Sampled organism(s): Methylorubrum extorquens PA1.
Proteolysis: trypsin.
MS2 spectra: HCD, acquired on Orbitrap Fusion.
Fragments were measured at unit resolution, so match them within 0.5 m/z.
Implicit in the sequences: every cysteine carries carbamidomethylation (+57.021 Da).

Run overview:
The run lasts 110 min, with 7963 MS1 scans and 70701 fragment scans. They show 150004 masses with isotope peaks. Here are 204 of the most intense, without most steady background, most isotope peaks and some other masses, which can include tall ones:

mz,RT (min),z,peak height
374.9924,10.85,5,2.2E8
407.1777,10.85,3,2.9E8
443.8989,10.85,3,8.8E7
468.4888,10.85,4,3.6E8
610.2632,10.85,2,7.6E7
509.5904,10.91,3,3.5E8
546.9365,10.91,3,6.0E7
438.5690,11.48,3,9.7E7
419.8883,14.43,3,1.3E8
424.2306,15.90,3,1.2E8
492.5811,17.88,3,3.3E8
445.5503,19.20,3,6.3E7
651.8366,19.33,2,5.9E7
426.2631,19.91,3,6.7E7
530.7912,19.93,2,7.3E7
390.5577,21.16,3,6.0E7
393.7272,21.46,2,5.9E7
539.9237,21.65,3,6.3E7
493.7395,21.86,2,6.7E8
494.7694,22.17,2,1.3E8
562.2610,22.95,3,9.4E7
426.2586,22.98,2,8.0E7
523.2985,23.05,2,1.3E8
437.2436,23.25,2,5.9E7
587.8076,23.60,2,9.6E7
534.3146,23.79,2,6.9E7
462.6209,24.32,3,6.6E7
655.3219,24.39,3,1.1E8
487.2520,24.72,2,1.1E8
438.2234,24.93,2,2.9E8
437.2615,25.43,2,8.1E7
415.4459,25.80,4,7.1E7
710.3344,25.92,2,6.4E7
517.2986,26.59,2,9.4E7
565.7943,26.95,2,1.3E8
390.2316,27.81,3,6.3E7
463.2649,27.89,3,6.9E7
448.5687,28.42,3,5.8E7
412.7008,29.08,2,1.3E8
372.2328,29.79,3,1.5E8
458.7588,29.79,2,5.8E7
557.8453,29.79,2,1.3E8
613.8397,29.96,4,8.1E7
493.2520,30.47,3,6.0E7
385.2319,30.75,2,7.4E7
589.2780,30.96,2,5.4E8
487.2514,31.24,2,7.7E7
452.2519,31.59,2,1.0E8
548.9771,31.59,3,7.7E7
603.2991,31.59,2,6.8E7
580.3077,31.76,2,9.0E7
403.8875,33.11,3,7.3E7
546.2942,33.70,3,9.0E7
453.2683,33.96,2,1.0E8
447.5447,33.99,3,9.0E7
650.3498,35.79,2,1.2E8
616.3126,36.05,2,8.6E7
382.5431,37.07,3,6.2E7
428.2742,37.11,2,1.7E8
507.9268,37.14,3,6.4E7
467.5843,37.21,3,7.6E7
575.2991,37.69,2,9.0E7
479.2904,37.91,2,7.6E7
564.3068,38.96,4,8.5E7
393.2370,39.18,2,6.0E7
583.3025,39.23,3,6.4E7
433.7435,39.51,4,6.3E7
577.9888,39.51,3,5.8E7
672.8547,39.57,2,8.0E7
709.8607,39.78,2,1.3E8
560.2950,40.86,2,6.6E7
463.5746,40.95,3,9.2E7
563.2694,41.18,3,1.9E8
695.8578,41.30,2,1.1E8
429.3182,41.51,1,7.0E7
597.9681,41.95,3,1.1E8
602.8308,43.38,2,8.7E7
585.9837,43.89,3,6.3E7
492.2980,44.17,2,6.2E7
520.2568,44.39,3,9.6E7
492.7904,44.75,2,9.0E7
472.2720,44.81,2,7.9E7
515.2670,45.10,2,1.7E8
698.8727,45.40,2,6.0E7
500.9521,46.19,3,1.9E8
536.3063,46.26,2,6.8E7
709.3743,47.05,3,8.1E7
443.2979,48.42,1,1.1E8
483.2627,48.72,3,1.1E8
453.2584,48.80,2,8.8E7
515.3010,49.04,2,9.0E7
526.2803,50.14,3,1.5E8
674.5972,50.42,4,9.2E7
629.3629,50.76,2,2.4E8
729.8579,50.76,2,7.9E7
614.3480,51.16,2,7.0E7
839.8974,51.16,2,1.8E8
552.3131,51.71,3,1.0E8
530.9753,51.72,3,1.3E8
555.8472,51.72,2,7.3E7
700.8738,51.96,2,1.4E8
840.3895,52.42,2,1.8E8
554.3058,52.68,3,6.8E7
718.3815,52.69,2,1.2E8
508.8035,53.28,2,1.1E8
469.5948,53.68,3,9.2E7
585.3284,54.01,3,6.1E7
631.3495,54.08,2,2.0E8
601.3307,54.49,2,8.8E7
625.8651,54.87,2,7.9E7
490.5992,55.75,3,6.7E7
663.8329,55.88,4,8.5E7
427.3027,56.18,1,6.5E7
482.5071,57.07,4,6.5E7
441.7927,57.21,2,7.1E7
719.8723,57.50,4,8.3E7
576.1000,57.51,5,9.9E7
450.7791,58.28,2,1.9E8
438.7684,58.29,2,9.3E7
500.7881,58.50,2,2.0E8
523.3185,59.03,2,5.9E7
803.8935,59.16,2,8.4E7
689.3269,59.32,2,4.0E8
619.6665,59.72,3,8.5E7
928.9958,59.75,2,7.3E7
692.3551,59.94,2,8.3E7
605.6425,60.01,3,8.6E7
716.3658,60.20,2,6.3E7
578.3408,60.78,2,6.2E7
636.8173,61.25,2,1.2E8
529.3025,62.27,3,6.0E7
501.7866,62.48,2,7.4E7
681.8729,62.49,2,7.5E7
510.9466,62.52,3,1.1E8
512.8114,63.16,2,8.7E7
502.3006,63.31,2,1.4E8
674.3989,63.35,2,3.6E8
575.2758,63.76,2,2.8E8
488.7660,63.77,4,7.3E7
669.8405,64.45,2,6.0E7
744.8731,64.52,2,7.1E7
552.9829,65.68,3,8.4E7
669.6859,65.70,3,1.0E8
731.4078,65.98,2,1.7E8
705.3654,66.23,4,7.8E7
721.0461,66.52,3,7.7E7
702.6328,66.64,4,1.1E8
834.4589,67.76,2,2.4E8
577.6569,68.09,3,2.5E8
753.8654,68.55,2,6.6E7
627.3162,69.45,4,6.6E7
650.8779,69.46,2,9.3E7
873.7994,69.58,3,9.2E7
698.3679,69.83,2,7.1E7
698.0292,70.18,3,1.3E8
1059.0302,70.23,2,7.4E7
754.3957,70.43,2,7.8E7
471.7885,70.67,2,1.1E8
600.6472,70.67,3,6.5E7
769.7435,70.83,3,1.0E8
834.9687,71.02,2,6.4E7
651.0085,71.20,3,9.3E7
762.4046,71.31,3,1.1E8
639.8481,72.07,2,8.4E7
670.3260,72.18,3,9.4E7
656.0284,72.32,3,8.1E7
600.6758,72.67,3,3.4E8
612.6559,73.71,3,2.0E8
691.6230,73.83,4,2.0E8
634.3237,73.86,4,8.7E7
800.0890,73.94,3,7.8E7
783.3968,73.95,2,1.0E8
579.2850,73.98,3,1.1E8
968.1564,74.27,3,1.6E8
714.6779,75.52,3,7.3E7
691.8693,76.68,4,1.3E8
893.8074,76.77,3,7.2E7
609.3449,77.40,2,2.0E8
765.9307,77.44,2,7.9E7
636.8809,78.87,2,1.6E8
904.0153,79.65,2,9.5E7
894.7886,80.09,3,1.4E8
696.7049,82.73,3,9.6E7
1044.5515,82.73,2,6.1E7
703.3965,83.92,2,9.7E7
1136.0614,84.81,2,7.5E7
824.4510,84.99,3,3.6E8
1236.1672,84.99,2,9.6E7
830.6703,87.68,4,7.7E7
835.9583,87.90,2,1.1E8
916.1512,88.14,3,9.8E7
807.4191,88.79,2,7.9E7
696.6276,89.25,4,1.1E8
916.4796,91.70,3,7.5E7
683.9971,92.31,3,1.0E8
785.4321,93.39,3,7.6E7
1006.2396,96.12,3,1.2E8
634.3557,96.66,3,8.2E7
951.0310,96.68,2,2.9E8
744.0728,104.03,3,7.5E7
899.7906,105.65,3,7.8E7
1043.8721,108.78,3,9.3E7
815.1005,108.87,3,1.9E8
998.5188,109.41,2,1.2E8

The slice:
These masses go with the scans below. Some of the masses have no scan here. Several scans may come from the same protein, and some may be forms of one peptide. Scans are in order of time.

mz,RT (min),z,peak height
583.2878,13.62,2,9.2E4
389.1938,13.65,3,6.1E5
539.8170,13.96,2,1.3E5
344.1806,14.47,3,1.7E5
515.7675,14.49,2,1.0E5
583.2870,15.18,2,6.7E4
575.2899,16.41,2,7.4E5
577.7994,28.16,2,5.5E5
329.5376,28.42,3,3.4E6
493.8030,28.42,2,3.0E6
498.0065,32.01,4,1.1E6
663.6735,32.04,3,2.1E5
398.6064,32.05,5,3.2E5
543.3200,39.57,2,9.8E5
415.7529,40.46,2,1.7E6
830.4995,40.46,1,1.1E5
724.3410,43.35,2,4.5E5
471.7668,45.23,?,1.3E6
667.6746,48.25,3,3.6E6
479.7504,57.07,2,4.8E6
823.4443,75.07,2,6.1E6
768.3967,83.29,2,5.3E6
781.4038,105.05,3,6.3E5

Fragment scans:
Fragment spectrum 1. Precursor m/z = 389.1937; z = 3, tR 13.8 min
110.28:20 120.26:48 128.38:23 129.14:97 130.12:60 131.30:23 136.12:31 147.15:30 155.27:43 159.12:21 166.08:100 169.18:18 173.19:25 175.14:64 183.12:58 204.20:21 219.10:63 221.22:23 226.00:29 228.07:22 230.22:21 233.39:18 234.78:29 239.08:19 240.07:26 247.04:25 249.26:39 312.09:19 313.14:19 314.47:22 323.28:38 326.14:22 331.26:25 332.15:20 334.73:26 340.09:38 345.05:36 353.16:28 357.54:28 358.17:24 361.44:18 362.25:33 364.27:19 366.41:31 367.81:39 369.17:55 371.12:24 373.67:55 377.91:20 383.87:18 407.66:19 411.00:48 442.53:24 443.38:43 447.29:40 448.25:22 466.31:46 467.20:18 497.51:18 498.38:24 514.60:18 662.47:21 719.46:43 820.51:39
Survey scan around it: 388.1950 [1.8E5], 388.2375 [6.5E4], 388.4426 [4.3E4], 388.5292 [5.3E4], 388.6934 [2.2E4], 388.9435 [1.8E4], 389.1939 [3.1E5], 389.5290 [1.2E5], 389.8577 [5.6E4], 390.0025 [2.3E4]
Annotated peaks:
129.14	y1-H2O
136.12	Imm-Y
147.15	y1
204.20	y2
219.10	a2
362.25	y4
411.00	y8++
447.29	b4
662.47	y6
719.46	y7
820.51	y8
Putative peptide: VM(+15.99)VTGYHGTGK
Estimated probability: 98%

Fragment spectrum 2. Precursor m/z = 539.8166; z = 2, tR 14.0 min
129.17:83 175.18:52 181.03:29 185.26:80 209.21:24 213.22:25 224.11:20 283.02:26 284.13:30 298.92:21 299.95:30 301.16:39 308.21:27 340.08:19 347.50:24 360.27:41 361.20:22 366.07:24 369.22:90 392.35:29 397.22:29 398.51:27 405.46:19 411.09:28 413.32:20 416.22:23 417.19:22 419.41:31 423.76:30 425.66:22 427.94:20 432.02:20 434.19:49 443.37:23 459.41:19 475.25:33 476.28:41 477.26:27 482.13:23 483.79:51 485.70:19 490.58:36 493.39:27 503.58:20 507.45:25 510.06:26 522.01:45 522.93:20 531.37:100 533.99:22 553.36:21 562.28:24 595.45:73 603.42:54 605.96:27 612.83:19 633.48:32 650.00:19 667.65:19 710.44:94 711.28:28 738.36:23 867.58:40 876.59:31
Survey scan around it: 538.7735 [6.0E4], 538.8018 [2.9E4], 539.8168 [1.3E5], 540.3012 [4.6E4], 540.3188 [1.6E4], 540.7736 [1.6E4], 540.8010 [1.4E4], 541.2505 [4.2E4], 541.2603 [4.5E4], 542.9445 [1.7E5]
Annotated peaks:
175.18	y1
185.26	a2
213.22	b2
369.22	b3
476.28	y4
490.58	y8++
603.42	b5
710.44	y6
711.28	y6 isotope
Putative peptide: VIRPHPGFR
Estimated probability: 99%

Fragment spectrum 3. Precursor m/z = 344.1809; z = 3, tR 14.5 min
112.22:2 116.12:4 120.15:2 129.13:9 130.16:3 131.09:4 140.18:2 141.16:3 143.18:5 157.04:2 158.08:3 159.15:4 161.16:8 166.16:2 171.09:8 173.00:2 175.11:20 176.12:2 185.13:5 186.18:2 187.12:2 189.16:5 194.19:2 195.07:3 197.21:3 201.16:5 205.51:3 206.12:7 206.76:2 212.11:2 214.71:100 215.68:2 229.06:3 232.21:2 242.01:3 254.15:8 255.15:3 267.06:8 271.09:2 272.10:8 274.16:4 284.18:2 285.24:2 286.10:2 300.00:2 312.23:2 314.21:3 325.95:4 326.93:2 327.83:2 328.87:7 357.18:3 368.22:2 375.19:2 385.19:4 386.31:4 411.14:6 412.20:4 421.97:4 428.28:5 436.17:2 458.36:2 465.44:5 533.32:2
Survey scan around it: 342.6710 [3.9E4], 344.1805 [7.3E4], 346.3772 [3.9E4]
Annotated peaks:
175.11	y1
189.16	b2
214.71	y3++
272.10	y4++
375.19	b4
428.28	y3
Putative peptide: TSADLDPRR
Estimated probability: 99%

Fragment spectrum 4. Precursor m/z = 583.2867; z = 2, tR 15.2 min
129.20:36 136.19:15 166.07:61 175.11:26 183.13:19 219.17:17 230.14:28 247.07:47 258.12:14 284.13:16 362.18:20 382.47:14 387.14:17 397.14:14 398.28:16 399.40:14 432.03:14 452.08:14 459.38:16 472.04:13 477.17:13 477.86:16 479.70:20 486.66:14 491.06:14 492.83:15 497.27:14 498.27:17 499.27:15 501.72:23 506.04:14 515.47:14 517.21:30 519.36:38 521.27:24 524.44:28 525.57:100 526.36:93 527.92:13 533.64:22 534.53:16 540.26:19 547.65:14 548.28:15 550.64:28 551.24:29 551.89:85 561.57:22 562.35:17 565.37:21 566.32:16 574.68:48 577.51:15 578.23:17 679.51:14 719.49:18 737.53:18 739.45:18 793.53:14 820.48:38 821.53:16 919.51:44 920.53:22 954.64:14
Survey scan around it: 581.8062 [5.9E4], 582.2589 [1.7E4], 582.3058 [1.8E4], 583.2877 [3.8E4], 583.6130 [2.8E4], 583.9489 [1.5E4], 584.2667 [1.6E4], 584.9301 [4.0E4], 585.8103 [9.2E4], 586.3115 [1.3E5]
Same neutral mass as scan 1, in a different charge state. Recurring here: scan 1's y4, y7 and y8.
Annotated peaks:
129.20	y1-H2O
136.19	Imm-Y
219.17	a2
247.07	b2
362.18	y4
574.68	parent-H2O++
719.49	y7
820.48	y8
821.53	y8 isotope
919.51	y9
920.53	y9 isotope
Putative peptide: VM(+15.99)VTGYHGTGK
Estimated probability: 99%

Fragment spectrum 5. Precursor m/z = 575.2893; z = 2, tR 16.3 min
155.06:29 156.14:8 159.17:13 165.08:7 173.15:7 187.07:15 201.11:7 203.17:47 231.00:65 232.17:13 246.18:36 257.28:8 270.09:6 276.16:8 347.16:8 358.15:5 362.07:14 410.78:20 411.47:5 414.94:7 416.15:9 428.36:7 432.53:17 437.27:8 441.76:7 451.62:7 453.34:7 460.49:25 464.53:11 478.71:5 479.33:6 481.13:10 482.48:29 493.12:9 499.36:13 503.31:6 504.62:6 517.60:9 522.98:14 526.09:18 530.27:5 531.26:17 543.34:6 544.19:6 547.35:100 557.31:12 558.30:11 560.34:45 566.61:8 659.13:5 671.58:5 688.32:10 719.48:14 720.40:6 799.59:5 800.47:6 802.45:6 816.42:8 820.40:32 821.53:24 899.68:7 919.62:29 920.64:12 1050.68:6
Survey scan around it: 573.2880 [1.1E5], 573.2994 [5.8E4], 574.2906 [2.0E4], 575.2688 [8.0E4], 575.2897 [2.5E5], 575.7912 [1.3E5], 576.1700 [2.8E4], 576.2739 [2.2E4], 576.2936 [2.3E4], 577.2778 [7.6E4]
Relative to scan 4, this peptide measures about 15.99 Da lighter. Recurring here: that scan's y4, y7, y8 and y9. Shifted by that mass: scan 4's b2 to 231.00.
Annotated peaks:
187.07	y2-NH3
203.17	a2
231.00	b2
362.07	y4
410.78	y8++
460.49	y9++
499.36	y5
526.09	y10++
566.61	parent-H2O++
719.48	y7
720.40	y7 isotope
802.45	y8-H2O
820.40	y8
919.62	y9
920.64	y9 isotope
1050.68	y10
Putative peptide: VMVTGYHGTGK
Estimated probability: 98%

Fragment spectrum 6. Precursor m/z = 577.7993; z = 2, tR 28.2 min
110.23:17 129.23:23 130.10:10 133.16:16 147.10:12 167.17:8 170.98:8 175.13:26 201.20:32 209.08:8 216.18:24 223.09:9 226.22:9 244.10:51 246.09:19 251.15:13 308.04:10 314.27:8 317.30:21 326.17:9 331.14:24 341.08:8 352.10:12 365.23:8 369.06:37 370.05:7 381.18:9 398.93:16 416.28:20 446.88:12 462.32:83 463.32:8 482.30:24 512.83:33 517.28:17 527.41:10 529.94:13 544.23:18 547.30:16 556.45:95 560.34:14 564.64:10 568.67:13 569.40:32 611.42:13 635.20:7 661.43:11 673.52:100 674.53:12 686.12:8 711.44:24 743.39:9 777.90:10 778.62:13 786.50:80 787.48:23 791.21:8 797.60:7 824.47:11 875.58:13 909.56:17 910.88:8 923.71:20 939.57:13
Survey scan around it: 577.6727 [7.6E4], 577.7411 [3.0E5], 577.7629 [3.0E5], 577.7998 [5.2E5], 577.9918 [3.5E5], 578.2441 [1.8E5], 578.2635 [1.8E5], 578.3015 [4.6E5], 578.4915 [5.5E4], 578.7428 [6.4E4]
Annotated peaks:
110.23	Imm-H
175.13	y1
246.09	y2
317.30	y3
341.08	a3
369.06	b3
370.05	b3 isotope
416.28	y4
462.32	y8++
482.30	b4
512.83	y9++
544.23	y5
611.42	b5
673.52	y6
674.53	y6 isotope
786.50	y7
787.48	y7 isotope
909.56	b8
923.71	y8
Putative peptide: (+43.01)-STHIEQVAAR
Estimated probability: 85%
Other possibilities: something unlisted (15%)

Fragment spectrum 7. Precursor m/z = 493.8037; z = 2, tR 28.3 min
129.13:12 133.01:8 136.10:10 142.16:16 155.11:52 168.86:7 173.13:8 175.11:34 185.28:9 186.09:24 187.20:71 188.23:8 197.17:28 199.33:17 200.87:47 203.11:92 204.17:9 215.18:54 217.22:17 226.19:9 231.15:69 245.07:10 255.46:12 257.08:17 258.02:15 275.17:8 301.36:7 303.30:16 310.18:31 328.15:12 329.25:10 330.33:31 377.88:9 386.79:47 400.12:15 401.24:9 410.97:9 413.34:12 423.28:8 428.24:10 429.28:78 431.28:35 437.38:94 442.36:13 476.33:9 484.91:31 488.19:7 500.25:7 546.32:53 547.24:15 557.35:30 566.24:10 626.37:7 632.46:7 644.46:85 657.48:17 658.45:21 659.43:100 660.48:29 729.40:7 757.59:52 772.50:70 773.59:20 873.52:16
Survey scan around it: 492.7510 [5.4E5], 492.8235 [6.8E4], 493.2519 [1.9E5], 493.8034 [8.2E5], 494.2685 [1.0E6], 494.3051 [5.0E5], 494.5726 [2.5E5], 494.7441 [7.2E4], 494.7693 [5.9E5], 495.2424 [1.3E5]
Annotated peaks:
175.11	y1
187.20	a2
197.17	b2-H2O
215.18	b2
303.30	y2
310.18	b3-H2O
328.15	b3
330.33	y5++
386.79	y6++
413.34	a4 or y3-H2O
423.28	b4-H2O
431.28	y3
437.38	y7++
484.91	parent-H2O++
546.32	y4
547.24	y4 isotope
659.43	y5
660.48	y5 isotope
772.50	y6
773.59	y6 isotope
873.52	y7
Putative peptide: LTLLDQKR
Estimated probability: 99%

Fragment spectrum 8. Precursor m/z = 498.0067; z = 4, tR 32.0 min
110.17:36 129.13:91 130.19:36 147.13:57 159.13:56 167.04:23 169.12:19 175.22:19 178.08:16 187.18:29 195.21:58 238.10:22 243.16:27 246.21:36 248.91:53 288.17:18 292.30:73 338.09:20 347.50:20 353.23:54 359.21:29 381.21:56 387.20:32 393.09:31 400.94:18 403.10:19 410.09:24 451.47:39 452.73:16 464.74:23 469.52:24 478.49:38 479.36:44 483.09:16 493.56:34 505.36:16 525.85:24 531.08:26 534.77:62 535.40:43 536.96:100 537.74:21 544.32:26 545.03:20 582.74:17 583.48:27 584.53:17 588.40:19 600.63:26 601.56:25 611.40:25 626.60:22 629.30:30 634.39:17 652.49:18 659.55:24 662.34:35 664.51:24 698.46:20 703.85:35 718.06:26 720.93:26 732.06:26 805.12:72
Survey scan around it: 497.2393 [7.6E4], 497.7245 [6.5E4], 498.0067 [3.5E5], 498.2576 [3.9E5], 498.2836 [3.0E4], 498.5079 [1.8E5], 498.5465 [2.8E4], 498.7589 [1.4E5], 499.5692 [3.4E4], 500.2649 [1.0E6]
Annotated peaks:
110.17	Imm-H
129.13	y1-H2O
147.13	y1
159.13	a2
169.12	b2-H2O
187.18	b2
246.21	y2
248.91	y4++
292.30	y5++
359.21	y3
381.21	b4
452.73	b9++
479.36	y9++
493.56	parent-H2O++++
583.48	y5
600.63	y11++
634.39	a7
662.34	b7
664.51	y12++
698.46	y6
703.85	b14++
720.93	y13++
805.12	y15++
Putative peptide: DAGHPALKLEGDSDSHIVK
Estimated probability: 99%

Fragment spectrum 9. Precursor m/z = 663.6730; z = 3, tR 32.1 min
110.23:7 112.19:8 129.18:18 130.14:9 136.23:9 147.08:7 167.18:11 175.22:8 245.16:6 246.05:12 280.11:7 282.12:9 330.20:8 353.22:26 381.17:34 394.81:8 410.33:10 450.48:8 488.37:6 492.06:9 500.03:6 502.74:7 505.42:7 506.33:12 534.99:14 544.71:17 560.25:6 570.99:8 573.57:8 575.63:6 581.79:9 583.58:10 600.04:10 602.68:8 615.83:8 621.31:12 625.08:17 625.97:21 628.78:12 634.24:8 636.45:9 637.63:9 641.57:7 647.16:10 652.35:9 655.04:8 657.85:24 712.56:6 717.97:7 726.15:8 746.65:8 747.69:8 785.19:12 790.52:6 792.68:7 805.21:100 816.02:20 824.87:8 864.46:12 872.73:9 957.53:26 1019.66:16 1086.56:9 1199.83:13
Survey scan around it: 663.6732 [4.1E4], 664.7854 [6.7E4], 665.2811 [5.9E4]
Same neutral mass as scan 8, in a different charge state and at about the same time. The peaks in common include that scan's b4, y1, y2, y5 and y15++.
Annotated peaks:
110.23	Imm-H
129.18	y1-H2O
147.08	y1
246.05	y2
353.22	a4
381.17	b4
534.99	y10-H2O++
583.58	y5
657.85	parent-H2O+++
747.69	b15++ or y14-H2O++
790.52	b8
805.21	y15++
816.02	b16++
872.73	b17++
957.53	y9
1086.56	y10
1199.83	y11
Putative peptide: DAGHPALKLEGDSDSHIVK
Estimated probability: 99%

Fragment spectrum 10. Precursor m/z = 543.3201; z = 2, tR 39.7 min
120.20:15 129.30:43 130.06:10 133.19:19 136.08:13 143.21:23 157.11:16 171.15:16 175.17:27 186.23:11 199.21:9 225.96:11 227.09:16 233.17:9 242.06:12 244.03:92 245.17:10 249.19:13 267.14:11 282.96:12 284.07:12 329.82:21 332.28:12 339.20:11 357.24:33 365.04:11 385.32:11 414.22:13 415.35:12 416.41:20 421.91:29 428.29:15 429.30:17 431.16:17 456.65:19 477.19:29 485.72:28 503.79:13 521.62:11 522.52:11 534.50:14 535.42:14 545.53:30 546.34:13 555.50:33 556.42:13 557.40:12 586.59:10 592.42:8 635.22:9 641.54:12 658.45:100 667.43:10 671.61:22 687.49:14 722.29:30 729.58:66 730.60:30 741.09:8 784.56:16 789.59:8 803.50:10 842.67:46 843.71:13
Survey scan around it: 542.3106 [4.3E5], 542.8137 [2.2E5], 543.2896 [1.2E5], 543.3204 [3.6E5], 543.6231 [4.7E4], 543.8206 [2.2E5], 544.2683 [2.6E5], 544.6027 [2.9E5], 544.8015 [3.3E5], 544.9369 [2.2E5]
Annotated peaks:
175.17	y1
227.09	b2-NH3
244.03	b2
329.82	y5++
339.20	b3-H2O
357.24	b3
416.41	y3
421.91	y7++
428.29	b4
534.50	parent-H2O++
545.53	y4
546.34	y4 isotope
658.45	y5
729.58	y6
730.60	y6 isotope
842.67	y7
843.71	y7 isotope
Putative peptide: DQLAIELKR
Estimated probability: 99%

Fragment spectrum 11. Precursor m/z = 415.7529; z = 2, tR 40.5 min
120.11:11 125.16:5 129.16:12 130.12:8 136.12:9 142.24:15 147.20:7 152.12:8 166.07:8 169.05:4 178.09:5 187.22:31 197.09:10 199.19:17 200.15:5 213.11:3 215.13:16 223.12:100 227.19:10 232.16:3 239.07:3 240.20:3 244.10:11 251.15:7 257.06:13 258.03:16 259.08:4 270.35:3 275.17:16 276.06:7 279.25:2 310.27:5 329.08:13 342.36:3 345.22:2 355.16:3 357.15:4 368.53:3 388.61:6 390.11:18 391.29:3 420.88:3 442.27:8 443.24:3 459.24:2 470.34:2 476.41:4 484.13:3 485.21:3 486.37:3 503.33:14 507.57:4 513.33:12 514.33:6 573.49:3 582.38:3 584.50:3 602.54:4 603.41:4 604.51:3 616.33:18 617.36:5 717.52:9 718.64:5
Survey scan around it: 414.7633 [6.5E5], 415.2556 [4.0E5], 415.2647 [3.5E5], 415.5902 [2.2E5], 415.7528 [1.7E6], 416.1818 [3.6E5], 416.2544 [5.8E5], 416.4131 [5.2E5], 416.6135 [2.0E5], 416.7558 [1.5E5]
Relative to scan 7, this peptide measures about 156.10 Da lighter. The peaks in common include scan 7's b2. Moved by the same mass: scan 7's y2 to 147.20 (y1 here), y3 to 275.17 (y2 here), y4 to 390.11 (y3 here), y5 to 503.33 (y4 here), y6 to 616.33 (y5 here).
Annotated peaks:
147.20	y1
187.22	a2
197.09	b2-H2O
215.13	b2
257.06	y2-H2O
275.17	y2
310.27	b3-H2O
390.11	y3
391.29	y3 isotope
485.21	y4-H2O
503.33	y4
616.33	y5
617.36	y5 isotope
717.52	y6
718.64	y6 isotope
Putative peptide: LTLLDQK
Estimated probability: 99%

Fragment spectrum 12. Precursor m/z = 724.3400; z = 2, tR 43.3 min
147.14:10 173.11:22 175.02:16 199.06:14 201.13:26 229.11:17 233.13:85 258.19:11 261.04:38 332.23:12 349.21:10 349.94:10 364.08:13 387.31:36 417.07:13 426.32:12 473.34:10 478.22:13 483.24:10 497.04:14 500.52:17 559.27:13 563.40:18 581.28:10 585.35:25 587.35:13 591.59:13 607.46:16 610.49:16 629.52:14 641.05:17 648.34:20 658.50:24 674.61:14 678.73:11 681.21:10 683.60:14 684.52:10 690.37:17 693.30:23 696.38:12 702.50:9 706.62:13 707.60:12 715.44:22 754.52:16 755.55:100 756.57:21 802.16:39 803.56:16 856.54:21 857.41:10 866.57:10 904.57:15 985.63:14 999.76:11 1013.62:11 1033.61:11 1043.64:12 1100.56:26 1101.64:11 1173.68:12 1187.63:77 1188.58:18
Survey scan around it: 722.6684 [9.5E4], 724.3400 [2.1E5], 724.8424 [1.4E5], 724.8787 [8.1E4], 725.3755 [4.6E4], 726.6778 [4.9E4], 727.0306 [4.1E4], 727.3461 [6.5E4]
Annotated peaks:
175.02	y1
233.13	a2
261.04	b2
387.31	y3
483.24	y4-NH3
500.52	y4
587.35	y5
658.50	y6
693.30	b6
715.44	parent-H2O++
755.55	y7
756.57	y7 isotope
856.54	y8
857.41	y8 isotope
985.63	y9
1043.64	b10-H2O
1100.56	y10
1101.64	y10 isotope
1187.63	y11
1188.58	y11 isotope
Putative peptide: M(+15.99)LSDETPASLPDR
Estimated probability: 99%

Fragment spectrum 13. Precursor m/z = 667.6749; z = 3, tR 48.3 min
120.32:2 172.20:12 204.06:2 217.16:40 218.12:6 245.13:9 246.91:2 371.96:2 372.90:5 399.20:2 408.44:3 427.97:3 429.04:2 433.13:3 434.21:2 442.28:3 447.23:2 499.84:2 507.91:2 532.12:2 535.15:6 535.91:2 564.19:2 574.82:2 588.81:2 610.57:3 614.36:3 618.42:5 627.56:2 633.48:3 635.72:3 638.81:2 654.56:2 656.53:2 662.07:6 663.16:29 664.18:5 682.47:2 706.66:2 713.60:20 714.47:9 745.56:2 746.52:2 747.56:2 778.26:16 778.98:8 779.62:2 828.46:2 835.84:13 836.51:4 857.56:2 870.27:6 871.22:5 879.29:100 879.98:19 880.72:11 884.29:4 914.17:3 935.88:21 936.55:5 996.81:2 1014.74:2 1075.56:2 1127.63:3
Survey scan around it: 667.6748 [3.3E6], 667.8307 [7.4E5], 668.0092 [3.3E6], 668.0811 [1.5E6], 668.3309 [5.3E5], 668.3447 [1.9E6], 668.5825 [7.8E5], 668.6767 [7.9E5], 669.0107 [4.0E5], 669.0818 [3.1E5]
Annotated peaks:
217.16	a2
245.13	b2
372.90	y6++
614.36	y11++
663.16	y12++
713.60	y13++
778.26	y14++
835.84	y15++
879.29	y16++
914.17	b17++
935.88	y17++
Putative peptide: MLSDETPASLPDRQVSVR
Estimated probability: 99%

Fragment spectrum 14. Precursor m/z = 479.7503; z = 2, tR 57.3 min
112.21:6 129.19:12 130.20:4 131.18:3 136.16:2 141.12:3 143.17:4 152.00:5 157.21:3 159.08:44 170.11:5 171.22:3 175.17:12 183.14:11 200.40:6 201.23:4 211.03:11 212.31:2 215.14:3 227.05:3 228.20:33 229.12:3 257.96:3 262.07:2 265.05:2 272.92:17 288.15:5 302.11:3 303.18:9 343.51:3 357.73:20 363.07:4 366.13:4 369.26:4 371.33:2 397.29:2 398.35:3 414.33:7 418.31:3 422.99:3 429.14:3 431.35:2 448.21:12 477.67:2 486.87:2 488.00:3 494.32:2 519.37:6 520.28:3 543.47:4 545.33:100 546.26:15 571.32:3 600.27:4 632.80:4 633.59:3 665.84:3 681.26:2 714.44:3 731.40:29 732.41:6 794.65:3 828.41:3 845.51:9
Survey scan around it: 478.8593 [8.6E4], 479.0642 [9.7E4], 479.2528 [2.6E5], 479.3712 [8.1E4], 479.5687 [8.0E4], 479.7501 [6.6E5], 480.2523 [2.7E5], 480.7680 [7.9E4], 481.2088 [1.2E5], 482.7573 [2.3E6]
Annotated peaks:
157.21	y1-H2O
159.08	Imm-W
175.17	y1
211.03	b2-NH3
228.20	b2
288.15	y2
397.29	b3-NH3
414.33	b3
431.35	y3-NH3
448.21	y3
494.32	b4-NH3
545.33	y4
546.26	y4 isotope
714.44	y5-NH3
731.40	y5
732.41	y5 isotope
828.41	y6-NH3
845.51	y6
Putative peptide: LNWPCIR
Estimated probability: 99%

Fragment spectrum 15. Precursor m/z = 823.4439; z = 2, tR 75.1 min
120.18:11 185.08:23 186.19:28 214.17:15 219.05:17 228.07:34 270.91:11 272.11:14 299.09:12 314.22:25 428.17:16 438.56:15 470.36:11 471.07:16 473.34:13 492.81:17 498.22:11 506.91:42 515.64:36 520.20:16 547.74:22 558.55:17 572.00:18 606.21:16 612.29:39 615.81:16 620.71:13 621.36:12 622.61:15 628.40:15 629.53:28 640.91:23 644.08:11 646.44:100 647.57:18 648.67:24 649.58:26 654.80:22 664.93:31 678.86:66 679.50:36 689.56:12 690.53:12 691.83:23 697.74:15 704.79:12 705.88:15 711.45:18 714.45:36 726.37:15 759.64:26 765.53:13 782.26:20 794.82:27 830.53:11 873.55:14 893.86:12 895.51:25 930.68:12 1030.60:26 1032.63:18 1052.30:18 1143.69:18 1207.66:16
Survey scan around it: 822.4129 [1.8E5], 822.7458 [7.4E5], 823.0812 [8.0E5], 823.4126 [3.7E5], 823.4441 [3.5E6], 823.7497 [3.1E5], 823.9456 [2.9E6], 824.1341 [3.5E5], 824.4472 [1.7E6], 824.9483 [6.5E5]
Annotated peaks:
120.18	Imm-F
219.05	y2 or b2
272.11	y3-H2O
515.64	b10++
628.40	b6-H2O
629.53	b6-NH3 or b12++
646.44	b6
647.57	b6 isotope
678.86	b13++
714.45	y14++ or b14++
726.37	b7-NH3
1030.60	b10
1143.69	b11
Putative peptide: AFGKELPESALNVALS
Estimated probability: 90%

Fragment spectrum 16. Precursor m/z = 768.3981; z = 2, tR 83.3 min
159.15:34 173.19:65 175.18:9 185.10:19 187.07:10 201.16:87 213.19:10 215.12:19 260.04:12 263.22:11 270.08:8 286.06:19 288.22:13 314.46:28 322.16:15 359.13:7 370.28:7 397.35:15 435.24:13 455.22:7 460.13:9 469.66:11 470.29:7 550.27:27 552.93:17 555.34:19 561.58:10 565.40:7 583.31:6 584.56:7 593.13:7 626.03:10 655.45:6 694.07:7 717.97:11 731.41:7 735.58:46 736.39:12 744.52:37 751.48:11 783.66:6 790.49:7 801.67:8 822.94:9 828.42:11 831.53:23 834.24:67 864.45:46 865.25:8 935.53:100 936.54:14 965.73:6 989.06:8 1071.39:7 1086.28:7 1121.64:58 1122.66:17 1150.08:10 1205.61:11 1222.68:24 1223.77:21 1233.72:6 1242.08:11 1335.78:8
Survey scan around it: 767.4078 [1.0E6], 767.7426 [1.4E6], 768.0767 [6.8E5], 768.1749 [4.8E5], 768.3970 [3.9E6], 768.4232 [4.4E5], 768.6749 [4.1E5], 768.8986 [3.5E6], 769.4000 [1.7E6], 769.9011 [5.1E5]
Annotated peaks:
159.15	Imm-W
173.19	a2
175.18	y1
201.16	b2
314.46	b3
322.16	y2
397.35	b4-H2O
435.24	y3
550.27	y4
561.58	y9++
583.31	b5-H2O
655.45	b6-NH3
717.97	y12++
735.58	y6
736.39	y6 isotope
783.66	b7-H2O
801.67	b7
864.45	y7
865.25	y7 isotope
935.53	y8
936.54	y8 isotope
1121.64	y9
1122.66	y9 isotope
1205.61	y10-NH3
1222.68	y10
1223.77	y10 isotope
1335.78	y11
Putative peptide: TVITWAENADIFR
Estimated probability: 99%

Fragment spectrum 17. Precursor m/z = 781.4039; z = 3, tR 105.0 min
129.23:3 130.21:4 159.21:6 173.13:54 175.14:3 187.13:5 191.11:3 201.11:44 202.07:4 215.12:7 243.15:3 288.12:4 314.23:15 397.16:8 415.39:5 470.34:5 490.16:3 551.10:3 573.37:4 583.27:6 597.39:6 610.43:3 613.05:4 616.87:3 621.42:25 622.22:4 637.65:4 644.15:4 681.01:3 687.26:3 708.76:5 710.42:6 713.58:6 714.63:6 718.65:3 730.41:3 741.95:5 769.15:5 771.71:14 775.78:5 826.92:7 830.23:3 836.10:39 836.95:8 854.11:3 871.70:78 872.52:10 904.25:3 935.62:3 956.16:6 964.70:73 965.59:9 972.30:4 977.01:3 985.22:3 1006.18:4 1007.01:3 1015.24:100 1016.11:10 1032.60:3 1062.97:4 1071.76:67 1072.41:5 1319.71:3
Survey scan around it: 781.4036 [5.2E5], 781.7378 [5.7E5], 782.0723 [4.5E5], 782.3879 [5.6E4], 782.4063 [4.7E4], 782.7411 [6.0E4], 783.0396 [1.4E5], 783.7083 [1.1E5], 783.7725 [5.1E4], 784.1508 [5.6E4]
Compared with scan 16, the neutral mass is about 806.41 Da heavier. Recurring here: that scan's b2, b3 and y1. Shifted by that mass, divided by the ion's charge: that scan's y9++ to 964.70 (y16++ here).
Annotated peaks:
159.21	Imm-W
173.13	a2
175.14	y1
201.11	b2
314.23	b3
415.39	b4
583.27	b5-H2O
597.39	y5
621.42	y10++
710.42	y6
771.71	y13++
836.10	y14++
871.70	y15++
964.70	y16++
1015.24	y17++
1071.76	y18++
Putative peptide: TVITWAENADIFRDIGFAFR
Estimated probability: 99%

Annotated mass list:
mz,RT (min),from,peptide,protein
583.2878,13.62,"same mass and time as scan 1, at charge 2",VM(+15.99)VTGYHGTGK,cobS
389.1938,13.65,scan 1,VM(+15.99)VTGYHGTGK,cobS
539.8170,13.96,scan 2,VIRPHPGFR,cobS
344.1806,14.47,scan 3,TSADLDPRR,FAD assembly factor SdhE (A0AAX3WCT3)
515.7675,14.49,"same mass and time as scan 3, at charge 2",TSADLDPRR,FAD assembly factor SdhE (A0AAX3WCT3)
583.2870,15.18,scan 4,VM(+15.99)VTGYHGTGK,cobS
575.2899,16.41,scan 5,VMVTGYHGTGK,cobS
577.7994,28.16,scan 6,(+43.01)-STHIEQVAAR,cobS
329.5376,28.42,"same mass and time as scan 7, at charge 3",LTLLDQKR,cobS
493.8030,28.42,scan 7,LTLLDQKR,cobS
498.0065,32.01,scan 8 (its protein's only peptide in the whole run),DAGHPALKLEGDSDSHIVK,Putative sulfur acceptor protein sufE (A0A2N9AZ24) (rests on one peptide)
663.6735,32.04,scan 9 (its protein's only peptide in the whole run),DAGHPALKLEGDSDSHIVK,Putative sulfur acceptor protein sufE (A0A2N9AZ24) (rests on one peptide)
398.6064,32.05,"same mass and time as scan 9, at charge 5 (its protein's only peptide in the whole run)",DAGHPALKLEGDSDSHIVK,Putative sulfur acceptor protein sufE (A0A2N9AZ24) (rests on one peptide)
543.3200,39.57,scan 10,DQLAIELKR,Uncharacterized protein (A0A1S1P6T7)
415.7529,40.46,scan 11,LTLLDQK,cobS
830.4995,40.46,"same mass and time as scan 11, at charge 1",LTLLDQK,cobS
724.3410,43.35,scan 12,M(+15.99)LSDETPASLPDR,cobS
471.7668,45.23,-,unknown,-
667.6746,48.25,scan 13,MLSDETPASLPDRQVSVR,cobS
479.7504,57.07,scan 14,LNWPCIR,cobS
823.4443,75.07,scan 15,AFGKELPESALNVALS,cobS
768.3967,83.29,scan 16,TVITWAENADIFR,cobS
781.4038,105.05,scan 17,TVITWAENADIFRDIGFAFR,cobS

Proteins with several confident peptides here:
- Scans 1, 2, 4, 5, 6, 7, 11, 12, 13, 14, 15, 16 and 17: 11 peptides of Cobaltochelatase subunit CobS (cobS, A0A1S1NV46, Methylorubrum extorquens). These scans cover residues 1-18, 66-93, 163-179, 271-290 and 312-327 of its 327 residues.